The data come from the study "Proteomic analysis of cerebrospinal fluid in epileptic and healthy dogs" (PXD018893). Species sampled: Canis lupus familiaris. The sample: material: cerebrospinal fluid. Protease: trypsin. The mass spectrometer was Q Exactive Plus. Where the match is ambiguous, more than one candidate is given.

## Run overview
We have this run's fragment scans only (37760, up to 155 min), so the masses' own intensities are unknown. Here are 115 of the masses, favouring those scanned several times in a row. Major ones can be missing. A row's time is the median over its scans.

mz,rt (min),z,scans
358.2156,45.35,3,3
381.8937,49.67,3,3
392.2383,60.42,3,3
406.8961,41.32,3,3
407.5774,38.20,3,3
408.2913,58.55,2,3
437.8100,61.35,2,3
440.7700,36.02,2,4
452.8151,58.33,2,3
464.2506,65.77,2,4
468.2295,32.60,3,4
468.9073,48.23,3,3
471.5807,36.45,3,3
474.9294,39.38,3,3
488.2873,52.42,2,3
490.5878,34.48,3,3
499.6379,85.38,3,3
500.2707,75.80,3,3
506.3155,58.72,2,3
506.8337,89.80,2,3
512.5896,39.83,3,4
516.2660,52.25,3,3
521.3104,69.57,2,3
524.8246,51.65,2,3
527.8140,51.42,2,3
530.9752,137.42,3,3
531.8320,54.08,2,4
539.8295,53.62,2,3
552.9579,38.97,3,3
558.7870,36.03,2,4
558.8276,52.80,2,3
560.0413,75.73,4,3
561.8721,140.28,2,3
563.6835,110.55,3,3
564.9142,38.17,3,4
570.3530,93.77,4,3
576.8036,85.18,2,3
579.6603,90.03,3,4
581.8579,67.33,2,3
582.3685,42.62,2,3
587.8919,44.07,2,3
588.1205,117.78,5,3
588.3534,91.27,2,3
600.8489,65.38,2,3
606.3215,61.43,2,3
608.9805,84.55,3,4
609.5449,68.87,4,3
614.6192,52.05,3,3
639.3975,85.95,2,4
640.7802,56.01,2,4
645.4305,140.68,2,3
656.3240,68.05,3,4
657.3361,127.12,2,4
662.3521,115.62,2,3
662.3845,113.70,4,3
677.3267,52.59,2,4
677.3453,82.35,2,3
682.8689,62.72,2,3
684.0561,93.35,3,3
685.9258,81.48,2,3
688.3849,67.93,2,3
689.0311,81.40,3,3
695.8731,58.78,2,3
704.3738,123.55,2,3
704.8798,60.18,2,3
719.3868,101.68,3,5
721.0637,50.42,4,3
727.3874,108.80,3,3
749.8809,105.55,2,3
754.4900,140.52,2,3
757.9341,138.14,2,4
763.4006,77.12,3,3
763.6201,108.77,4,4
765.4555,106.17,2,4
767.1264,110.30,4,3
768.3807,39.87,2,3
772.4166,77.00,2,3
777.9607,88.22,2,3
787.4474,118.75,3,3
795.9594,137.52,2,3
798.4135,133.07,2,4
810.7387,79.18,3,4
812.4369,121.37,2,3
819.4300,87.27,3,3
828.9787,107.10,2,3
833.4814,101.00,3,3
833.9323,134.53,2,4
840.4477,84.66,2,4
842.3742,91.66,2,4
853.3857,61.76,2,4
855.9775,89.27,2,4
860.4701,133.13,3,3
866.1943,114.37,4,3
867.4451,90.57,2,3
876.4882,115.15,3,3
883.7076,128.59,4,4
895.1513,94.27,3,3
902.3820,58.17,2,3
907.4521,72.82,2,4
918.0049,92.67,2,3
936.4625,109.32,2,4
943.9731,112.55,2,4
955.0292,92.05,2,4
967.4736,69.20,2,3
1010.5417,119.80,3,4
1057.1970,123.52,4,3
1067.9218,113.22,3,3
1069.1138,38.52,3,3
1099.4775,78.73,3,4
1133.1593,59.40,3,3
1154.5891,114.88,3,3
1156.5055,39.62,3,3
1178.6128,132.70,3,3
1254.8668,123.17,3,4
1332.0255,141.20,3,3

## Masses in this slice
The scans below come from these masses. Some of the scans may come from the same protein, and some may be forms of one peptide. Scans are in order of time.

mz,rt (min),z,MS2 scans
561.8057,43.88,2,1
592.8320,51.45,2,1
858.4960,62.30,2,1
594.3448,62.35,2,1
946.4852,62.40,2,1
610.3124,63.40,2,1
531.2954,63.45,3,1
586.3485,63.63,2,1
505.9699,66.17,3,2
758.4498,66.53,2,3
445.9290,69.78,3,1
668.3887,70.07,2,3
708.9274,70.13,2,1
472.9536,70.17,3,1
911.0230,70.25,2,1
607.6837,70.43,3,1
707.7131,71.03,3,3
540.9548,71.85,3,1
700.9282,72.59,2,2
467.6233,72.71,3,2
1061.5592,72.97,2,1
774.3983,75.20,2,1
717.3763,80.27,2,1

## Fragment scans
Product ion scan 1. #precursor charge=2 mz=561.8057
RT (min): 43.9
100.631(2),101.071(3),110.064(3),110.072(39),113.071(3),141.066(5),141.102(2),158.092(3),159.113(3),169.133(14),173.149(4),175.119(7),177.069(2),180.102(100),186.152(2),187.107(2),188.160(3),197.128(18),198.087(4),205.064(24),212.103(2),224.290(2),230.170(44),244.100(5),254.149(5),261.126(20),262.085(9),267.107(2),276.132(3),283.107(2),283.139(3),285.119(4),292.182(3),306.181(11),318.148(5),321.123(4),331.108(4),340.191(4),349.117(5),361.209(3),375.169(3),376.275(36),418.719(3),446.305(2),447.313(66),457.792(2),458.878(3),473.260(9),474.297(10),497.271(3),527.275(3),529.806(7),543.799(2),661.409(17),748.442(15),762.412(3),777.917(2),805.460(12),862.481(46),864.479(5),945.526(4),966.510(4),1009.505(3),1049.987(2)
Assigned peaks: 376.275 is y1 +K(+229.16) | 447.313 is y2 +A | 661.409 is y4 +VD | 748.442 is y5 +S | 805.460 is y6 +G | 862.481 is y7 +G | 261.126 is b2 +IM(+15.99) | 318.148 is b3 +G | 375.169 is b4 +G | 197.128 is b2-CH4SO | 254.149 is b3-CH4SO | 497.271 is b6-CH4SO | 529.806 is precursor-CH4SO++ | 262.085 is int M(+15.99)GG | 349.117 is int M(+15.99)GGS | 230.170 is whole tag
First choice: IM(+15.99)GGSVDAK(+229.16)
Match confidence: very strong
Runners-up: nothing close

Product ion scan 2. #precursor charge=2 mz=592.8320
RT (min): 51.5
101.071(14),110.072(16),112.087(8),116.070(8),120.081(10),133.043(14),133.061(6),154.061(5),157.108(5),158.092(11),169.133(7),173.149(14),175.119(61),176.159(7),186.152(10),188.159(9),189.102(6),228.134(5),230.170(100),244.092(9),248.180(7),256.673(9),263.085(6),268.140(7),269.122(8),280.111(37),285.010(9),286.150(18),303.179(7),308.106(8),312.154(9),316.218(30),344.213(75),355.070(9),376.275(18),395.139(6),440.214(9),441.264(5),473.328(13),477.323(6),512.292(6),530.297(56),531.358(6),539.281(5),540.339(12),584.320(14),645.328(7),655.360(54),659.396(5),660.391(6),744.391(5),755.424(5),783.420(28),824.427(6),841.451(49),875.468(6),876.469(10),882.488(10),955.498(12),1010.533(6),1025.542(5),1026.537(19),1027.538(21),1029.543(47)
Assigned peaks: 175.119 is y1 +R | 303.179 is y2 +Q | 530.297 is y4 +QV | 645.328 is y5 +D | 744.391 is y6 +V | 841.451 is y7 +P | 344.213 is b1 +(+229.16)-N | 441.264 is b2 +P | 540.339 is b3 +V | 655.360 is b4 +D | 783.420 is b5 +Q | 882.488 is b6 +V | 1010.533 is b7 +Q | 157.108 is y1-H2O | 158.092 is y1-NH3 | 286.150 is y2-NH3 | 512.292 is y4-H2O | 824.427 is y7-NH3 | 316.218 is a1 | 755.424 is a5 | 584.320 is precursor-NH3++ | 228.134 is int QV | 244.092 is int DQ | 312.154 is int PVD | 440.214 is int PVDQ | 539.281 is int PVDQV | 101.071 is imm Q | 112.087 is imm R-NH3 | 230.170 is whole tag
First choice: (+229.16)-NPVDQVQR
Match confidence: very strong
Runners-up: nothing close

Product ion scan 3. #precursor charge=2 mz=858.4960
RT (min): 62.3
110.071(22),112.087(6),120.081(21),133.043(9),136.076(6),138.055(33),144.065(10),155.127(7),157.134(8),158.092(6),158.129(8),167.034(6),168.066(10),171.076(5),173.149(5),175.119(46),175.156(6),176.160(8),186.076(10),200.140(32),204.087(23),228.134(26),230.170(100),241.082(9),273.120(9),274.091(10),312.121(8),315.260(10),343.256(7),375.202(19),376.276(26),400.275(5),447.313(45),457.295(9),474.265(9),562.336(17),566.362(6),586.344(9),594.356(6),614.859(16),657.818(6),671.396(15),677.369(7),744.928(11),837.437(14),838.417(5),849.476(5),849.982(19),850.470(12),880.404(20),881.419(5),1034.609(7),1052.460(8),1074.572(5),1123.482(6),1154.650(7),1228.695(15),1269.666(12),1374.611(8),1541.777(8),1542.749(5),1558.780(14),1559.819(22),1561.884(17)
Assigned peaks: 376.276 is y1 +K(+229.16) | 447.313 is y2 +A | 562.336 is y3 +D | 677.369 is y4 +D | 1034.609 is y5 +K(+229.16) | 586.344 is y6++ +H | 1228.695 is y7 +G | 614.859 is y7++ | 671.396 is y8++ +L | 744.928 is y9++ +F | 228.134 is b2 +NL | 375.202 is b3 +F | 1154.650 is b8 | 1269.666 is b9 +D | 200.140 is a2 | 849.476 is precursor-H2O++ | 849.982 is precursor-NH3++ | 110.071 is imm H | 120.081 is imm F | 230.170 is whole tag
First choice: NLFLGHK(+229.16)DDAK(+229.16)
Match confidence: very strong
Runners-up: nothing close

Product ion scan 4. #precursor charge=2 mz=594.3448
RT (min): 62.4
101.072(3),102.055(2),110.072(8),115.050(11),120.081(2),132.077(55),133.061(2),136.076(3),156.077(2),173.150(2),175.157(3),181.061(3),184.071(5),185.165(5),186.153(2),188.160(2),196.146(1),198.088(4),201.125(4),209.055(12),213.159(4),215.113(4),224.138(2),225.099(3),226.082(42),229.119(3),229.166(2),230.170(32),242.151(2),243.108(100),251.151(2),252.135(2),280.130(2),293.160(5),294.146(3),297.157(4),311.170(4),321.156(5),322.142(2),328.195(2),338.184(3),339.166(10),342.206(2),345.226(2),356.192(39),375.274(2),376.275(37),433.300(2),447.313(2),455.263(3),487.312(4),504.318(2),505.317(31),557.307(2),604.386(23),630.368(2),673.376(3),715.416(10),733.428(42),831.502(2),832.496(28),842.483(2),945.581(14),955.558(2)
Assigned peaks: 376.275 is y1 +K(+229.16) | 505.317 is y2 +E | 604.386 is y3 +V | 733.428 is y4 +E | 832.496 is y5 +V | 945.581 is y6 +L | 243.108 is b2 +NQ | 356.192 is b3 +L | 455.263 is b4 +V | 487.312 is y2-H2O | 715.416 is y4-H2O | 225.099 is b2-H2O | 226.082 is b2-NH3 | 338.184 is b3-H2O | 339.166 is b3-NH3 | 215.113 is a2 | 328.195 is a3 | 185.165 is int LV-CO | 201.125 is int VE-CO | 213.159 is int LV | 229.119 is int VE | 242.151 is int QL | 101.072 is imm Q | 102.055 is imm E | 230.170 is whole tag
First choice: NQLVEVEK(+229.16)
Match confidence: very strong
Runners-up: nothing close

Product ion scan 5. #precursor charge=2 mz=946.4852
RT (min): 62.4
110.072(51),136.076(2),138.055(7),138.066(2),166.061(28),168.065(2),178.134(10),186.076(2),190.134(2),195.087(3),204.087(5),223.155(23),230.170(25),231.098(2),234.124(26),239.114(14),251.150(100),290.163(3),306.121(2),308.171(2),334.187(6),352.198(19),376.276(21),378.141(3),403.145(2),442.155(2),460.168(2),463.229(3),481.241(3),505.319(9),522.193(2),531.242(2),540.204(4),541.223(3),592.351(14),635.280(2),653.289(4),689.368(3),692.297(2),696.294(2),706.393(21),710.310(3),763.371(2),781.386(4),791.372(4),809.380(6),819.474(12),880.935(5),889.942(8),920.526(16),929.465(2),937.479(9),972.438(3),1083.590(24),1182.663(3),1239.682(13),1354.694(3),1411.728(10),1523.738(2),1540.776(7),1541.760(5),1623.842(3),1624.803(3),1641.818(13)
Assigned peaks: 376.276 is y1 +K(+229.16) | 505.319 is y2 +E | 592.351 is y3 +S | 706.393 is y4 +N | 819.474 is y5 +L | 920.526 is y6 +T | 1083.590 is y7 +Y | 1182.663 is y8 +V | 1239.682 is y9 +G | 1354.694 is y10 +D | 1411.728 is y11 +G | 1540.776 is y12 +E | 1641.818 is y13 +T | 889.942 is y14++ +H | 251.150 is b2 +LH | 352.198 is b3 +T | 481.241 is b4 +E | 653.289 is b6 +GD | 710.310 is b7 +G | 809.380 is b8 +V | 972.438 is b9 +Y | 689.368 is y4-NH3 | 1523.738 is y12-NH3 | 1624.803 is y13-NH3 | 880.935 is y14-H2O++ | 334.187 is b3-H2O | 463.229 is b4-H2O | 635.280 is b6-H2O | 692.297 is b7-H2O | 791.372 is b8-H2O | 223.155 is a2 | 781.386 is a8 | 937.479 is precursor-H2O++ | 231.098 is int TE | 239.114 is int HT | 403.145 is int TEGD | 110.072 is imm H | 136.076 is imm Y | 230.170 is whole tag
First choice: LHTEGDGVYTLNSEK(+229.16)
Match confidence: very strong
Runners-up: nothing close

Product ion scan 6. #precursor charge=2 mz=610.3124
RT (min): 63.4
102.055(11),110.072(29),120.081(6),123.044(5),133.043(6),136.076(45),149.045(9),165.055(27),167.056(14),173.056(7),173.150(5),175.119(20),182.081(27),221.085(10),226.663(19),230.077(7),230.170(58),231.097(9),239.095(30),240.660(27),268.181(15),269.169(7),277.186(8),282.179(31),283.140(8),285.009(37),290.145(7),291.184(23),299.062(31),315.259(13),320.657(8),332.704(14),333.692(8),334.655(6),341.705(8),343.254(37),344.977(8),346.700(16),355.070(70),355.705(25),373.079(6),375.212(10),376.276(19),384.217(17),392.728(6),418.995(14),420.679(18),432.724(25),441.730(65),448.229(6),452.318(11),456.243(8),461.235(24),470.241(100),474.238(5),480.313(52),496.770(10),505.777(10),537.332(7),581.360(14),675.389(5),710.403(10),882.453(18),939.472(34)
Assigned peaks: 182.081 is y1 +Y | 343.254 is b1 +(+229.16)-L | 480.313 is b2 +H | 581.360 is b3 +T | 710.403 is b4 +E | 355.705 is b4++ | 384.217 is b5++ +G | 882.453 is b6 +D | 441.730 is b6++ | 939.472 is b7 +G | 470.241 is b7++ | 346.700 is b4-H2O++ | 375.212 is b5-H2O++ | 432.724 is b6-H2O++ | 461.235 is b7-H2O++ | 315.259 is a1 | 452.318 is a2 | 173.056 is int GD | 230.077 is int GDG | 231.097 is int TE | 102.055 is imm E | 110.072 is imm H | 136.076 is imm Y | 230.170 is whole tag
First choice: (+229.16)-LHTEGDGVY
Match confidence: very strong
Runners-up: nothing close

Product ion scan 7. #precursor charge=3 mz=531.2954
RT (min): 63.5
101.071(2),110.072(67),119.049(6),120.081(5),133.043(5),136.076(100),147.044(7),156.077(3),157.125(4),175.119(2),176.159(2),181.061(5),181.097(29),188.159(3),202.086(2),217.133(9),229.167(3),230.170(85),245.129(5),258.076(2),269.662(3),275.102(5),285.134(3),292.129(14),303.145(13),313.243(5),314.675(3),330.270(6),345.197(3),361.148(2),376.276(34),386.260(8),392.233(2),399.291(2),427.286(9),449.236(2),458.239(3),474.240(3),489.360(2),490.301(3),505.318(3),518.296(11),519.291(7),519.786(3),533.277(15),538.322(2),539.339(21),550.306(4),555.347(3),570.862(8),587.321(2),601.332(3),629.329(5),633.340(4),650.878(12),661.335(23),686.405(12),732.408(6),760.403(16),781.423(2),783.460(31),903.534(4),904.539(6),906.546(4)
Assigned peaks: 376.276 is y1 +K(+229.16) | 539.339 is y2 +Y | 686.405 is y3 +F | 783.460 is y4 +P | 392.233 is y4++ | 570.862 is y5++ +K(+229.16) | 650.878 is y6++ +C(+57.02) | 292.129 is b2 +YQ | 275.102 is b2-NH3 | 101.071 is imm Q | 120.081 is imm F | 133.043 is imm C(cam) | 136.076 is imm Y | 230.170 is whole tag
First choice: YQC(+57.02)K(+229.16)PFYK(+229.16)
Match confidence: very strong
Runners-up: nothing close

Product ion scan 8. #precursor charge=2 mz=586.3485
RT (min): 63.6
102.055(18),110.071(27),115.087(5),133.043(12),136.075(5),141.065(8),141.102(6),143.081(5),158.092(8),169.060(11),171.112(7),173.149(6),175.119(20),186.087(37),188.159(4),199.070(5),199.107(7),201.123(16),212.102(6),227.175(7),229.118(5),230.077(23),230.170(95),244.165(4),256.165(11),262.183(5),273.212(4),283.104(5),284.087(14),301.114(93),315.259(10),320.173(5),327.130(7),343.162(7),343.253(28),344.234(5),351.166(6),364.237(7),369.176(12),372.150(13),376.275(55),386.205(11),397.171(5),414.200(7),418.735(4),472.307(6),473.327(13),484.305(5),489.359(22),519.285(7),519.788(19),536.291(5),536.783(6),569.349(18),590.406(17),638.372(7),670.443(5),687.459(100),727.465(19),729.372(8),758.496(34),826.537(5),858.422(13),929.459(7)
Assigned peaks: 376.275 is y1 +K(+229.16) | 489.359 is y2 +L | 590.406 is y3 +T | 687.459 is y4 +P | 344.234 is y4++ | 758.496 is y5 +A | 186.087 is b2 +AN | 301.114 is b3 +D | 414.200 is b4 +I | 169.060 is b2-NH3 | 283.104 is b3-H2O | 284.087 is b3-NH3 | 397.171 is b4-NH3 | 158.092 is a2 | 386.205 is a4 | 171.112 is int PT-CO | 199.107 is int PT | 201.123 is int DI-CO | 229.118 is int DI | 230.077 is int ND | 343.162 is int NDI | 230.170 is whole tag
First choice: ANDIAPTLK(+229.16)
Match confidence: very strong
Runners-up: nothing close

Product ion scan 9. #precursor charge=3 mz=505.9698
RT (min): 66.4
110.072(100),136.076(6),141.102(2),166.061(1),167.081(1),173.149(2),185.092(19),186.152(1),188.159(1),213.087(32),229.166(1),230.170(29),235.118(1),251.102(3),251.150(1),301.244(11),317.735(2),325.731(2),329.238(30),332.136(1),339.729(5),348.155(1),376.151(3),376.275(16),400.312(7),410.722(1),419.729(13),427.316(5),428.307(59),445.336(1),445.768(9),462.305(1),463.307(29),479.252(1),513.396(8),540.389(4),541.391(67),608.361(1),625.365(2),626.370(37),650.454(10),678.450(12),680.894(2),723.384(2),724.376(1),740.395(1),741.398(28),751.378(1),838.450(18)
Assigned peaks: 376.275 is y1 +K(+229.16) | 463.307 is y2 +S | 626.370 is y3 +Y | 741.398 is y4 +D | 838.450 is y5 +P | 419.729 is y5++ | 329.238 is b1 +(+229.16)-V | 428.307 is b2 +V | 541.391 is b3 +L | 678.450 is b4 +H | 339.729 is b4++ | 445.768 is b6++ +PD | 608.361 is y3-H2O | 723.384 is y4-H2O | 724.376 is y4-NH3 | 410.722 is y5-H2O++ | 479.252 is y6-H2O++ | 301.244 is a1 | 400.312 is a2 | 513.396 is a3 | 650.454 is a4 | 185.092 is int PD-CO | 213.087 is int PD | 235.118 is int HP | 251.102 is int YS | 251.150 is int LH | 376.151 is int PDY | 110.072 is imm H | 136.076 is imm Y | 230.170 is whole tag
First choice: (+229.16)-VVLHPDYSK(+229.16)
Match confidence: very strong
Runners-up: nothing close

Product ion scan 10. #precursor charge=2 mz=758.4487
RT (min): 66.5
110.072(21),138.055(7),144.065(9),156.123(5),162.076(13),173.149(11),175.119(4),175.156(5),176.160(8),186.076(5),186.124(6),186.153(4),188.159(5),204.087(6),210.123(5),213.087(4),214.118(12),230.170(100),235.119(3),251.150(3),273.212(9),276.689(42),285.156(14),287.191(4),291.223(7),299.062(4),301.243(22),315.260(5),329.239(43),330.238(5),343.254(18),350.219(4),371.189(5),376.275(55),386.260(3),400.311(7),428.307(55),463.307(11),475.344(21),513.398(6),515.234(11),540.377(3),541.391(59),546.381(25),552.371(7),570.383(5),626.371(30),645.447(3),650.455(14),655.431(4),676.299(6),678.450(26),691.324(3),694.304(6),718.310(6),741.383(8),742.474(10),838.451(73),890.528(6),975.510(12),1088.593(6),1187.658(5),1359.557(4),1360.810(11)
The same neutral mass as scan 9, in a different charge state and at about the same time. Shared peaks include that scan's b1, b2, b3, b4, y1, y2, y3 and y5.
Assigned peaks: 376.275 is y1 +K(+229.16) | 463.307 is y2 +S | 626.371 is y3 +Y | 838.451 is y5 +PD | 975.510 is y6 +H | 1088.593 is y7 +L | 1187.658 is y8 +V | 329.239 is b1 +(+229.16)-V | 428.307 is b2 +V | 541.391 is b3 +L | 678.450 is b4 +H | 890.528 is b6 +PD | 301.243 is a1 | 400.311 is a2 | 513.398 is a3 | 650.455 is a4 | 213.087 is int PD | 235.119 is int HP | 251.150 is int LH | 350.219 is int VLH | 110.072 is imm H | 230.170 is whole tag
First choice: (+229.16)-VVLHPDYSK(+229.16)
Match confidence: very strong
Runners-up: nothing close

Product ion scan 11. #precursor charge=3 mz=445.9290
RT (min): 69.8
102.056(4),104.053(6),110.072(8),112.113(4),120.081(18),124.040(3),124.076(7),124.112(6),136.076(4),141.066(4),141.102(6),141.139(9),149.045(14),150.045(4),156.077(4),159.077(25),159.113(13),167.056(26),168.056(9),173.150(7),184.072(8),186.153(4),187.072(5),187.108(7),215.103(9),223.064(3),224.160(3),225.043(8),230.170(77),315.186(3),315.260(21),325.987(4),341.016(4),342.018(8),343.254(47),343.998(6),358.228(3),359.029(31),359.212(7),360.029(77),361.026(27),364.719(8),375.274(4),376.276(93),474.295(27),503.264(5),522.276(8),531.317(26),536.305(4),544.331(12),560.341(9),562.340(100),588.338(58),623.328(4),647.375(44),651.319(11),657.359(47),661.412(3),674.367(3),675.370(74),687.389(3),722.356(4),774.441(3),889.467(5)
Against scan 1, the neutral mass is about 213.17 Da heavier. Recurring here: that scan's y1 and y4. Shifted by that mass: scan 1's b2 to 474.295, b3 to 531.317, b4 to 588.338.
Assigned peaks: 376.276 is y1 +K(+229.16) | 224.160 is y2++ +A | 562.340 is y3 +D | 661.412 is y4 +V | 343.254 is b1 +(+229.16)-I | 474.295 is b2 +M | 531.317 is b3 +G | 588.338 is b4 +G | 675.370 is b5 +S | 774.441 is b6 +V | 889.467 is b7 +D | 544.331 is y3-H2O | 657.359 is b5-H2O | 315.260 is a1 | 560.341 is a4 | 647.375 is a5 | 159.077 is int DA-CO | 159.113 is int SV-CO | 187.072 is int DA | 187.108 is int SV | 215.103 is int VD | 104.053 is imm M | 230.170 is whole tag
First choice: (+229.16)-IMGGSVDAK(+229.16)
Match confidence: very strong
Runners-up: nothing close

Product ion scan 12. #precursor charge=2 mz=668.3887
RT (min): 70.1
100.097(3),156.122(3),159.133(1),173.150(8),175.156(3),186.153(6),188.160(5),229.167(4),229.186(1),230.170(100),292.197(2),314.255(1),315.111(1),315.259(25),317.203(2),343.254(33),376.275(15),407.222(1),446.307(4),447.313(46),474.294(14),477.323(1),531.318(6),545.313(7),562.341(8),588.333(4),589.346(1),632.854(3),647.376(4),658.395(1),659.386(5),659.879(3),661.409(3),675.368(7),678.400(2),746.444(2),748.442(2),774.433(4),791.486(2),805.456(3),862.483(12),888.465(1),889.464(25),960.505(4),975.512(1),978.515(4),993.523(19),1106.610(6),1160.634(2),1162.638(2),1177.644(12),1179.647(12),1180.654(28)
The same neutral mass as scan 11, at another charge and at about the same time. Recurring here: that scan's b3, b4, b5, b6, b7, y1, y3 and y4.
Assigned peaks: 376.275 is y1 +K(+229.16) | 447.313 is y2 +A | 562.341 is y3 +D | 661.409 is y4 +V | 748.442 is y5 +S | 805.456 is y6 +G | 862.483 is y7 +G | 993.523 is y8 +M | 343.254 is b1 +(+229.16)-I | 474.294 is b2 +M | 531.318 is b3 +G | 588.333 is b4 +G | 675.368 is b5 +S | 774.433 is b6 +V | 889.464 is b7 +D | 960.505 is b8 +A | 545.313 is y3-NH3 | 975.512 is y8-H2O | 315.259 is a1 | 647.376 is a5 | 746.444 is a6 | 659.386 is precursor-H2O++ | 659.879 is precursor-NH3++ | 230.170 is whole tag
First choice: (+229.16)-IMGGSVDAK(+229.16)
Match confidence: very strong
Runners-up: nothing close

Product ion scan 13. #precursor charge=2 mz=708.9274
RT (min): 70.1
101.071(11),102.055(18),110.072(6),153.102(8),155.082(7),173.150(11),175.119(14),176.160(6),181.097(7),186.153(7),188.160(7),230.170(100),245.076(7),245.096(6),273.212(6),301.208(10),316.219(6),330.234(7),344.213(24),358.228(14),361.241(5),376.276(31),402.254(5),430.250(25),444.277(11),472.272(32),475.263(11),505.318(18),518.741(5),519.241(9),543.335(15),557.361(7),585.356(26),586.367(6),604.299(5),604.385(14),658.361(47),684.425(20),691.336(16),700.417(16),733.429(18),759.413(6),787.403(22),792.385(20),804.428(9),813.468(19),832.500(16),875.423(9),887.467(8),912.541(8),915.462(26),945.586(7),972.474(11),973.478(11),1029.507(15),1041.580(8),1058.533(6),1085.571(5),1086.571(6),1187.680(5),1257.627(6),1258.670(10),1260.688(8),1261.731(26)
Against scan 4, the neutral mass is about 229.17 Da heavier. Shared peaks include scan 4's y1, y2, y3, y4, y5 and y6. Moved by the same mass: that scan's b2 to 472.272, b3 to 585.356, b4 to 684.425.
Assigned peaks: 376.276 is y1 +K(+229.16) | 505.318 is y2 +E | 604.385 is y3 +V | 733.429 is y4 +E | 832.500 is y5 +V | 945.586 is y6 +L | 344.213 is b1 +(+229.16)-N | 472.272 is b2 +Q | 585.356 is b3 +L | 684.425 is b4 +V | 813.468 is b5 +E | 912.541 is b6 +V | 1041.580 is b7 +E | 316.219 is a1 | 444.277 is a2 | 557.361 is a3 | 700.417 is precursor-NH3++ | 101.071 is imm Q | 102.055 is imm E | 230.170 is whole tag
First choice: (+229.16)-NQLVEVEK(+229.16)
Match confidence: very strong
Runners-up: nothing close
Probably mixed in: (+229.16)-AELDEQLGPM(+15.99)TSETQAR [z=3] - 175.119 is y1 | 430.250 is b2 | 475.263 is y4 | 543.335 is b3 | 658.361 is b4 | 691.336 is y6 | 787.403 is b5 | 792.385 is y7 | 915.462 is b6 | 1085.571 is b8

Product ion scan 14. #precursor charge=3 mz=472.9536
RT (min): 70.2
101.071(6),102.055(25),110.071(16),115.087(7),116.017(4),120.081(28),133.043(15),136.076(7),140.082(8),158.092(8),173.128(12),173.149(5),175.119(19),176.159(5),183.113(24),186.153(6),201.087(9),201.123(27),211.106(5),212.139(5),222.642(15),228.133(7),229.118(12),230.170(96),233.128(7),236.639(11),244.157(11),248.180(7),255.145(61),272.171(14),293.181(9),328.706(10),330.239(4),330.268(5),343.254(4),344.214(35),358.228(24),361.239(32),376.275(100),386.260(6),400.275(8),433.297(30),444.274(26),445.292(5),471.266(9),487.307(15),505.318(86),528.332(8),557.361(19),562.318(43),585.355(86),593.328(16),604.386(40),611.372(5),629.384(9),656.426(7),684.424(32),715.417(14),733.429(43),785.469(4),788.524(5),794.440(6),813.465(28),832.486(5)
The same neutral mass as scan 13, at another charge and at about the same time. The peaks in common include that scan's b1, b3, b4, b5, y1, y2, y3 and y4.
Assigned peaks: 376.275 is y1 +K(+229.16) | 505.318 is y2 +E | 604.386 is y3 +V | 733.429 is y4 +E | 344.214 is b1 +(+229.16)-N | 585.355 is b3 +QL | 684.424 is b4 +V | 813.465 is b5 +E | 487.307 is y2-H2O | 244.157 is y2-H2O++ | 715.417 is y4-H2O | 444.274 is a2 | 557.361 is a3 | 656.426 is a4 | 785.469 is a5 | 201.123 is int VE-CO | 211.106 is int VE-H2O | 229.118 is int VE | 101.071 is imm Q | 102.055 is imm E | 230.170 is whole tag
First choice: (+229.16)-NQLVEVEK(+229.16)
Match confidence: very strong
Runners-up: nothing close

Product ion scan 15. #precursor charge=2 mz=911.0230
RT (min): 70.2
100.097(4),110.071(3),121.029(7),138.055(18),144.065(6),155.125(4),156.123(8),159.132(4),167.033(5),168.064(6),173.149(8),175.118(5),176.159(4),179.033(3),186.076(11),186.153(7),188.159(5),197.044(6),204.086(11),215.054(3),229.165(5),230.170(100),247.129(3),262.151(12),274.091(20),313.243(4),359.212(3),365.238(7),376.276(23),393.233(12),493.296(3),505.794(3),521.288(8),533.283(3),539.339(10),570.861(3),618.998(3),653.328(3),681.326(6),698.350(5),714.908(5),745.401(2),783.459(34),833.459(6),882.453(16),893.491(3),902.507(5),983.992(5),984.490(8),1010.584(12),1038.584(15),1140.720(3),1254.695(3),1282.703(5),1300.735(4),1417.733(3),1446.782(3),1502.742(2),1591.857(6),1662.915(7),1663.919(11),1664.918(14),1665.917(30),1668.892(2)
Relative to scan 7, this peptide measures about 229.17 Da heavier. The peaks in common include that scan's y1, y2, y4 and y5++. Shifted by that mass: scan 7's b2 to 521.288.
Assigned peaks: 376.276 is y1 +K(+229.16) | 539.339 is y2 +Y | 783.459 is y4 +PF | 1140.720 is y5 +K(+229.16) | 570.861 is y5++ | 1300.735 is y6 +C(+57.02) | 714.908 is y7++ +Q | 393.233 is b1 +(+229.16)-Y | 521.288 is b2 +Q | 681.326 is b3 +C(+57.02) | 1038.584 is b4 +K(+229.16) | 1282.703 is b6 +PF | 365.238 is a1 | 493.296 is a2 | 653.328 is a3 | 1010.584 is a4 | 902.507 is precursor-NH3++ | 230.170 is whole tag
First choice: (+229.16)-YQC(+57.02)K(+229.16)PFYK(+229.16)
Match confidence: very strong
Runners-up: nothing close

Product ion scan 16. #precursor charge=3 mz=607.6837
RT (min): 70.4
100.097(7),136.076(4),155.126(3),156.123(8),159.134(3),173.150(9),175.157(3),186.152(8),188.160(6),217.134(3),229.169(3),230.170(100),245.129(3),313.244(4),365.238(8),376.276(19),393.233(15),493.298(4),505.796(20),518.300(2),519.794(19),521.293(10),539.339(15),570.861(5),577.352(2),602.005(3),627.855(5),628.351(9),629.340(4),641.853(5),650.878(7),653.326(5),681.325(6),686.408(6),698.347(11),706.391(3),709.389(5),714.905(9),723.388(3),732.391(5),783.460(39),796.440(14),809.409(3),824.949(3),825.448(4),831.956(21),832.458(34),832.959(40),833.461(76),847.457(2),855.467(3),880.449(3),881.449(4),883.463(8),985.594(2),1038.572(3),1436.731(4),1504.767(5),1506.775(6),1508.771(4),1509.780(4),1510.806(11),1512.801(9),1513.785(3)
The same neutral mass as scan 15, in a different charge state and at about the same time. Shared peaks include that scan's b2, b3, b4, y1, y2, y4, y5++ and y7++.
Assigned peaks: 376.276 is y1 +K(+229.16) | 539.339 is y2 +Y | 686.408 is y3 +F | 783.460 is y4 +P | 570.861 is y5++ +K(+229.16) | 650.878 is y6++ +C(+57.02) | 714.905 is y7++ +Q | 393.233 is b1 +(+229.16)-Y | 521.293 is b2 +Q | 681.325 is b3 +C(+57.02) | 1038.572 is b4 +K(+229.16) | 519.794 is b4++ | 641.853 is b6++ +PF | 723.388 is b7++ +Y | 706.391 is y7-NH3++ | 365.238 is a1 | 493.298 is a2 | 653.326 is a3 | 602.005 is precursor-NH3+++ | 136.076 is imm Y | 230.170 is whole tag
First choice: (+229.16)-YQC(+57.02)K(+229.16)PFYK(+229.16)
Match confidence: very strong
Runners-up: nothing close

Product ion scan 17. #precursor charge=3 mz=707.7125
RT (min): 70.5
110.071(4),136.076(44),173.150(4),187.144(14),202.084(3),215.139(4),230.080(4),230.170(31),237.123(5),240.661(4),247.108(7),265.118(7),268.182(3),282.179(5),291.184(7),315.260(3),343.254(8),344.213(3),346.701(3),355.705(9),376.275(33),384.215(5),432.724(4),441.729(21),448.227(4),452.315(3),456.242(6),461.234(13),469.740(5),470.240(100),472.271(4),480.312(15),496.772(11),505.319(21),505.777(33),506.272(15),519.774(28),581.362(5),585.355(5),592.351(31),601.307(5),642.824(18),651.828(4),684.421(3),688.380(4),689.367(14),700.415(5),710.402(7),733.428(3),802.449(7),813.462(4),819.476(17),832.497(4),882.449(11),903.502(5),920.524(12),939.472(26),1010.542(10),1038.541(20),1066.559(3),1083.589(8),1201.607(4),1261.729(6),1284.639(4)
Against scan 5, this peptide measures about 229.16 Da heavier. Shared peaks include scan 5's y1, y2, y3, y5, y6 and y7. Moved by the same mass: that scan's b2 to 480.312, b3 to 581.362, b4 to 710.402, b6 to 882.449, b7 to 939.472.
Assigned peaks: 376.275 is y1 +K(+229.16) | 505.319 is y2 +E | 592.351 is y3 +S | 819.476 is y5 +LN | 920.524 is y6 +T | 1083.589 is y7 +Y | 343.254 is b1 +(+229.16)-L | 480.312 is b2 +H | 240.661 is b2++ | 581.362 is b3 +T | 291.184 is b3++ | 710.402 is b4 +E | 355.705 is b4++ | 384.215 is b5++ +G | 882.449 is b6 +D | 441.729 is b6++ | 939.472 is b7 +G | 470.240 is b7++ | 1038.541 is b8 +V | 519.774 is b8++ | 1201.607 is b9 +Y | 601.307 is b9++ | 651.828 is b10++ +T | 688.380 is y4-H2O | 689.367 is y4-NH3 | 802.449 is y5-NH3 | 903.502 is y6-NH3 | 1066.559 is y7-NH3 | 282.179 is b3-H2O++ | 346.701 is b4-H2O++ | 432.724 is b6-H2O++ | 461.234 is b7-H2O++ | 1284.639 is b10-H2O | 642.824 is b10-H2O++ | 315.260 is a1 | 452.315 is a2 | 1010.542 is a8 | 187.144 is int TL-CO | 202.084 is int NS | 215.139 is int TL | 237.123 is int YT-CO | 247.108 is int YT-H2O | 265.118 is int YT | 110.071 is imm H | 136.076 is imm Y | 230.170 is whole tag
First choice: (+229.16)-LHTEGDGVYTLNSEK(+229.16)
Match confidence: very strong
Runners-up: nothing close

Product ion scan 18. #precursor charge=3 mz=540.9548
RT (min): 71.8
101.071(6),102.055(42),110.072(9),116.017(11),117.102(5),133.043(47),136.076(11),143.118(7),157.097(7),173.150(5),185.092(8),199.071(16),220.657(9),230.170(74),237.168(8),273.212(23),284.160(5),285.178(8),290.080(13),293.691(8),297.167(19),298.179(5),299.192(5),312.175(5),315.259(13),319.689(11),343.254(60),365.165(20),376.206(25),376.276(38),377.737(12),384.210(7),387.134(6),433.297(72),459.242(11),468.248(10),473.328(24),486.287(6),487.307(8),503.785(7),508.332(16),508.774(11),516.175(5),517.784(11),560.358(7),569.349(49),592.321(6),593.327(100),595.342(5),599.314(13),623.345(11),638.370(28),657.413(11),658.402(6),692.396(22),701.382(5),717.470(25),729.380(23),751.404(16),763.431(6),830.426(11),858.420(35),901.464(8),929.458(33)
Assigned peaks: 376.276 is y1 +K(+229.16) | 433.297 is y2 +G | 593.327 is y3 +C(+57.02) | 297.167 is y3++ | 692.396 is y4 +V | 763.431 is y5 +A | 343.254 is b1 +(+229.16)-L | 569.349 is b3 +PE | 729.380 is b4 +C(+57.02) | 858.420 is b5 +E | 929.458 is b6 +A | 315.259 is a1 | 701.382 is a4 | 830.426 is a5 | 901.464 is a6 | 290.080 is int EC(+57.02) | 387.134 is int PEC(+57.02) | 516.175 is int PEC(+57.02)E | 102.055 is imm E | 133.043 is imm C(cam) | 230.170 is whole tag
First choice: (+229.16)-LPEC(+57.02)EAVC(+57.02)GK(+229.16)
Match confidence: very strong
Runners-up: nothing close

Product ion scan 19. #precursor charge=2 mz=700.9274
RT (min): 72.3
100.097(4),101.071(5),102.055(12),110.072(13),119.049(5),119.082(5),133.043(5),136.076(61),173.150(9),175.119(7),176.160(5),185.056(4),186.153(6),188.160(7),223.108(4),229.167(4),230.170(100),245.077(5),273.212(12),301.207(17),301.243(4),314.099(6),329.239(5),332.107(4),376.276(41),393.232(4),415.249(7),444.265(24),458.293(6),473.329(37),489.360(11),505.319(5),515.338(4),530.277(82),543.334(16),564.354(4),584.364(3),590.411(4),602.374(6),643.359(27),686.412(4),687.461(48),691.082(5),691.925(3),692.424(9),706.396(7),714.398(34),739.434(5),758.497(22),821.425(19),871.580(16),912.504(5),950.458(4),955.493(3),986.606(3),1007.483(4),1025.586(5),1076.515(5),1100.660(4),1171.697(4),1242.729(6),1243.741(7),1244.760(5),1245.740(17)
Relative to scan 8, the neutral mass is about 229.16 Da heavier. Recurring here: scan 8's y1, y2, y3, y4 and y5. Shifted by that mass: scan 8's b2 to 415.249, b3 to 530.277, b4 to 643.359.
Assigned peaks: 376.276 is y1 +K(+229.16) | 489.360 is y2 +L | 590.411 is y3 +T | 687.461 is y4 +P | 758.497 is y5 +A | 871.580 is y6 +I | 986.606 is y7 +D | 1100.660 is y8 +N | 301.207 is b1 +(+229.16)-A | 415.249 is b2 +N | 530.277 is b3 +D | 643.359 is b4 +I | 714.398 is b5 +A | 912.504 is b7 +PT | 1025.586 is b8 +L | 273.212 is a1 | 691.925 is precursor-H2O++ | 230.170 is whole tag
First choice: (+229.16)-ANDIAPTLK(+229.16)
Match confidence: very strong
Runners-up: nothing close

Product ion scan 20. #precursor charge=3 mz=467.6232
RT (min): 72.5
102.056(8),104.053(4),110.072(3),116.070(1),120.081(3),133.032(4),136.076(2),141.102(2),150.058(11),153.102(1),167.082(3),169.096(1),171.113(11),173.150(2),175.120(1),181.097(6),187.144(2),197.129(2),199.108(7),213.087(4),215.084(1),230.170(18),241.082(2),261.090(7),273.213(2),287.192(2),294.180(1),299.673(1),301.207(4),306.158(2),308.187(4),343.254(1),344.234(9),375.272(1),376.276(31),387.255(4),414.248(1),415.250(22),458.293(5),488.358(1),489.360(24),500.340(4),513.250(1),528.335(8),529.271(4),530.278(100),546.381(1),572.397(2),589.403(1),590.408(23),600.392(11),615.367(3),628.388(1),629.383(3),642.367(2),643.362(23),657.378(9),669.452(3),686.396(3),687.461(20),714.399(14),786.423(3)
The same neutral mass as scan 19, at another charge and at about the same time. The peaks in common include that scan's b2, b3, b4, b5, y1, y2, y3 and y4.
Assigned peaks: 376.276 is y1 +K(+229.16) | 489.360 is y2 +L | 590.408 is y3 +T | 687.461 is y4 +P | 344.234 is y4++ | 301.207 is b1 +(+229.16)-A | 415.250 is b2 +N | 530.278 is b3 +D | 643.362 is b4 +I | 714.399 is b5 +A | 572.397 is y3-H2O | 287.192 is y3-NH3++ | 669.452 is y4-H2O | 513.250 is b3-NH3 | 273.213 is a1 | 387.255 is a2 | 615.367 is a4 | 141.102 is int AP-CO | 169.096 is int AP | 171.113 is int PT-CO | 181.097 is int PT-H2O | 199.108 is int PT | 230.170 is whole tag
First choice: (+229.16)-ANDIAPTLK(+229.16)
Match confidence: very strong
Runners-up: nothing close

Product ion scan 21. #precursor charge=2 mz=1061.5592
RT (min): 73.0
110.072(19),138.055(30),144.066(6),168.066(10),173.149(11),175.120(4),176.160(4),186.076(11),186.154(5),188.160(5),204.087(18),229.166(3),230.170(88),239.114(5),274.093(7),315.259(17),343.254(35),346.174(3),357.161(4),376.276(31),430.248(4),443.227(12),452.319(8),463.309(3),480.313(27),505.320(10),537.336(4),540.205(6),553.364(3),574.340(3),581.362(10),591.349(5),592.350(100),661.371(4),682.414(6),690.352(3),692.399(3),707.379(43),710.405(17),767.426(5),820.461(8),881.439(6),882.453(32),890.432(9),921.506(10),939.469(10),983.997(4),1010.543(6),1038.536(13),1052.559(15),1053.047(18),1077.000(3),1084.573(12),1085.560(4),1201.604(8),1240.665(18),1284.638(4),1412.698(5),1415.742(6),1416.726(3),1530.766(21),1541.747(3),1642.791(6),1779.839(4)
Relative to scan 17, this peptide measures about 0.99 Da heavier. Recurring here: that scan's b4, b6, b7, b8, b9, y1, y2 and y3. Shifted by that mass: that scan's y5 to 820.461, y6 to 921.506, y7 to 1084.573.
Assigned peaks: 376.276 is y1 +K(+229.16) | 505.320 is y2 +E | 592.350 is y3 +S | 707.379 is y4 +N(+0.98) | 820.461 is y5 +L | 921.506 is y6 +T | 1084.573 is y7 +Y | 1240.665 is y9 +GV | 1412.698 is y11 +GD | 1541.747 is y12 +E | 1642.791 is y13 +T | 1779.839 is y14 +H | 890.432 is y14++ | 343.254 is b1 +(+229.16)-L | 480.313 is b2 +H | 581.362 is b3 +T | 710.405 is b4 +E | 767.426 is b5 +G | 882.453 is b6 +D | 939.469 is b7 +G | 1038.536 is b8 +V | 1201.604 is b9 +Y | 1415.742 is b11 +TL | 1530.766 is b12 +N(+0.98) | 574.340 is y3-H2O | 690.352 is y4-NH3 | 881.439 is y14-H2O++ | 692.399 is b4-H2O | 1284.638 is b10-H2O | 315.259 is a1 | 452.319 is a2 | 553.364 is a3 | 1010.543 is a8 | 1052.559 is precursor-H2O++ | 1053.047 is precursor-NH3++ | 239.114 is int HT | 110.072 is imm H | 230.170 is whole tag
First choice: (+229.16)-LHTEGDGVYTLN(+0.98)SEK(+229.16)
Match confidence: very strong
Runners-up: nothing close

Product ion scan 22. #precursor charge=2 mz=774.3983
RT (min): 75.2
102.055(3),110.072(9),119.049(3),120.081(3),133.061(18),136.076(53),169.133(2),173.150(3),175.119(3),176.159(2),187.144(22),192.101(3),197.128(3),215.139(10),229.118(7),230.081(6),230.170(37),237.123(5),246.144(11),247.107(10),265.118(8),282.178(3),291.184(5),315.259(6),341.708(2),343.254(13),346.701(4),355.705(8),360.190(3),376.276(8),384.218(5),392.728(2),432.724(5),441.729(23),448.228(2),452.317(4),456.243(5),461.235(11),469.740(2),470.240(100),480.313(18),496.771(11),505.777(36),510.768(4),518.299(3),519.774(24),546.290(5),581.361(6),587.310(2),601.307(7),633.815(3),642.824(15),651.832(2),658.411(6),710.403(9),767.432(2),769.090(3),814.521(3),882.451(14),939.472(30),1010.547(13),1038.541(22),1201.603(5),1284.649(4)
Relative to scan 6, the neutral mass is about 328.17 Da heavier. Recurring here: scan 6's b1, b2, b3, b4, b6, b6++, b7 and b7++.
Assigned peaks: 133.061 is y1 +N | 246.144 is y2 +L | 343.254 is b1 +(+229.16)-L | 480.313 is b2 +H | 581.361 is b3 +T | 710.403 is b4 +E | 767.432 is b5 +G | 882.451 is b6 +D | 441.729 is b6++ | 939.472 is b7 +G | 470.240 is b7++ | 1038.541 is b8 +V | 519.774 is b8++ | 1201.603 is b9 +Y | 601.307 is b9++ | 651.832 is b10++ +T | 229.118 is y2-NH3 | 432.724 is b6-H2O++ | 461.235 is b7-H2O++ | 510.768 is b8-H2O++ | 1284.649 is b10-H2O | 642.824 is b10-H2O++ | 315.259 is a1 | 452.317 is a2 | 1010.547 is a8 | 187.144 is int TL-CO | 197.128 is int TL-H2O | 215.139 is int TL | 237.123 is int YT-CO | 247.107 is int YT-H2O | 265.118 is int YT | 102.055 is imm E | 110.072 is imm H | 136.076 is imm Y | 230.170 is whole tag
First choice: (+229.16)-LHTEGDGVYTLN
Match confidence: very strong
Runners-up: nothing close

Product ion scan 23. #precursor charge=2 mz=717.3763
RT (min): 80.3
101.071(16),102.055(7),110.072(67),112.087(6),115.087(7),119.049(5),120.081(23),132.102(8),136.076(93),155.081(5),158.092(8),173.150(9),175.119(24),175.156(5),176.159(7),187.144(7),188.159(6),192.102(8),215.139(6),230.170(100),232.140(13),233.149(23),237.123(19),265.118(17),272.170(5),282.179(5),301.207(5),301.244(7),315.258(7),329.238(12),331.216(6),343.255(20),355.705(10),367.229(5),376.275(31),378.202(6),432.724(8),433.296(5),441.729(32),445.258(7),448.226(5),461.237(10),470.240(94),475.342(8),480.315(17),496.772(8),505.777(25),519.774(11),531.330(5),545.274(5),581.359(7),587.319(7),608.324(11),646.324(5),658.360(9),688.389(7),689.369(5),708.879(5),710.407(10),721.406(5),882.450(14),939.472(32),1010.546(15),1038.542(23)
Relative to scan 22, the neutral mass is about 114.04 Da lighter. Shared peaks include that scan's b3, b4, b6, b6++, b7, b7++, b8 and b8++. Moved by the same mass: that scan's y2 to 132.102 (y1 here).
Assigned peaks: 132.102 is y1 +L | 233.149 is y2 +T | 343.255 is b1 +(+229.16)-L | 480.315 is b2 +H | 581.359 is b3 +T | 710.407 is b4 +E | 882.450 is b6 +GD | 441.729 is b6++ | 939.472 is b7 +G | 470.240 is b7++ | 1038.542 is b8 +V | 519.774 is b8++ | 215.139 is y2-H2O | 378.202 is y3-H2O | 432.724 is b6-H2O++ | 461.237 is b7-H2O++ | 315.258 is a1 | 1010.546 is a8 | 237.123 is int YT-CO | 265.118 is int YT | 102.055 is imm E | 110.072 is imm H | 136.076 is imm Y | 230.170 is whole tag
First choice: (+229.16)-LHTEGDGVYTL
Match confidence: very strong
Runners-up: nothing close

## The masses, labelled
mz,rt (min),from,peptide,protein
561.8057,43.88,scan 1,IM(+15.99)GGSVDAK(+229.16),HP
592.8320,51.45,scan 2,(+229.16)-NPVDQVQR,HP
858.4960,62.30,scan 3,NLFLGHK(+229.16)DDAK(+229.16),HP
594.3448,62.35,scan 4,NQLVEVEK(+229.16),HP
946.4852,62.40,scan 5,LHTEGDGVYTLNSEK(+229.16),HP
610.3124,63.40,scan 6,(+229.16)-LHTEGDGVY,HP
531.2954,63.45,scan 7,YQC(+57.02)K(+229.16)PFYK(+229.16),HP
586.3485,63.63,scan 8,ANDIAPTLK(+229.16),HP
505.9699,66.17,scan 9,(+229.16)-VVLHPDYSK(+229.16),HP
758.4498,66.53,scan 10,(+229.16)-VVLHPDYSK(+229.16),HP
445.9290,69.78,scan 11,(+229.16)-IMGGSVDAK(+229.16),HP
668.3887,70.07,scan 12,(+229.16)-IMGGSVDAK(+229.16),HP
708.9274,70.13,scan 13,(+229.16)-NQLVEVEK(+229.16),HP
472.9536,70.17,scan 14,(+229.16)-NQLVEVEK(+229.16),HP
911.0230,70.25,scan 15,(+229.16)-YQC(+57.02)K(+229.16)PFYK(+229.16),HP
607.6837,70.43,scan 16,(+229.16)-YQC(+57.02)K(+229.16)PFYK(+229.16),HP
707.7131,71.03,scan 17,(+229.16)-LHTEGDGVYTLNSEK(+229.16),HP
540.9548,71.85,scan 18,(+229.16)-LPEC(+57.02)EAVC(+57.02)GK(+229.16),HP
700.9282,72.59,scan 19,(+229.16)-ANDIAPTLK(+229.16),HP
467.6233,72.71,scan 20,(+229.16)-ANDIAPTLK(+229.16),HP
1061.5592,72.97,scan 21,(+229.16)-LHTEGDGVYTLN(+0.98)SEK(+229.16),HP
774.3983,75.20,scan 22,(+229.16)-LHTEGDGVYTLN,HP
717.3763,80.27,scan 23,(+229.16)-LHTEGDGVYTL,HP

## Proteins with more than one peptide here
- Scans 1, 2, 3, 4, 5, 6, 7, 8, 9, 10, 11, 12, 13, 14, 15, 16, 17, 18, 19, 20, 21, 22 and 23: 12 peptides of Haptoglobin (HP, P19006). These scans cover residues 32-54, 65-74, 77-93, 126-145 and 151-167 of its 329 residues.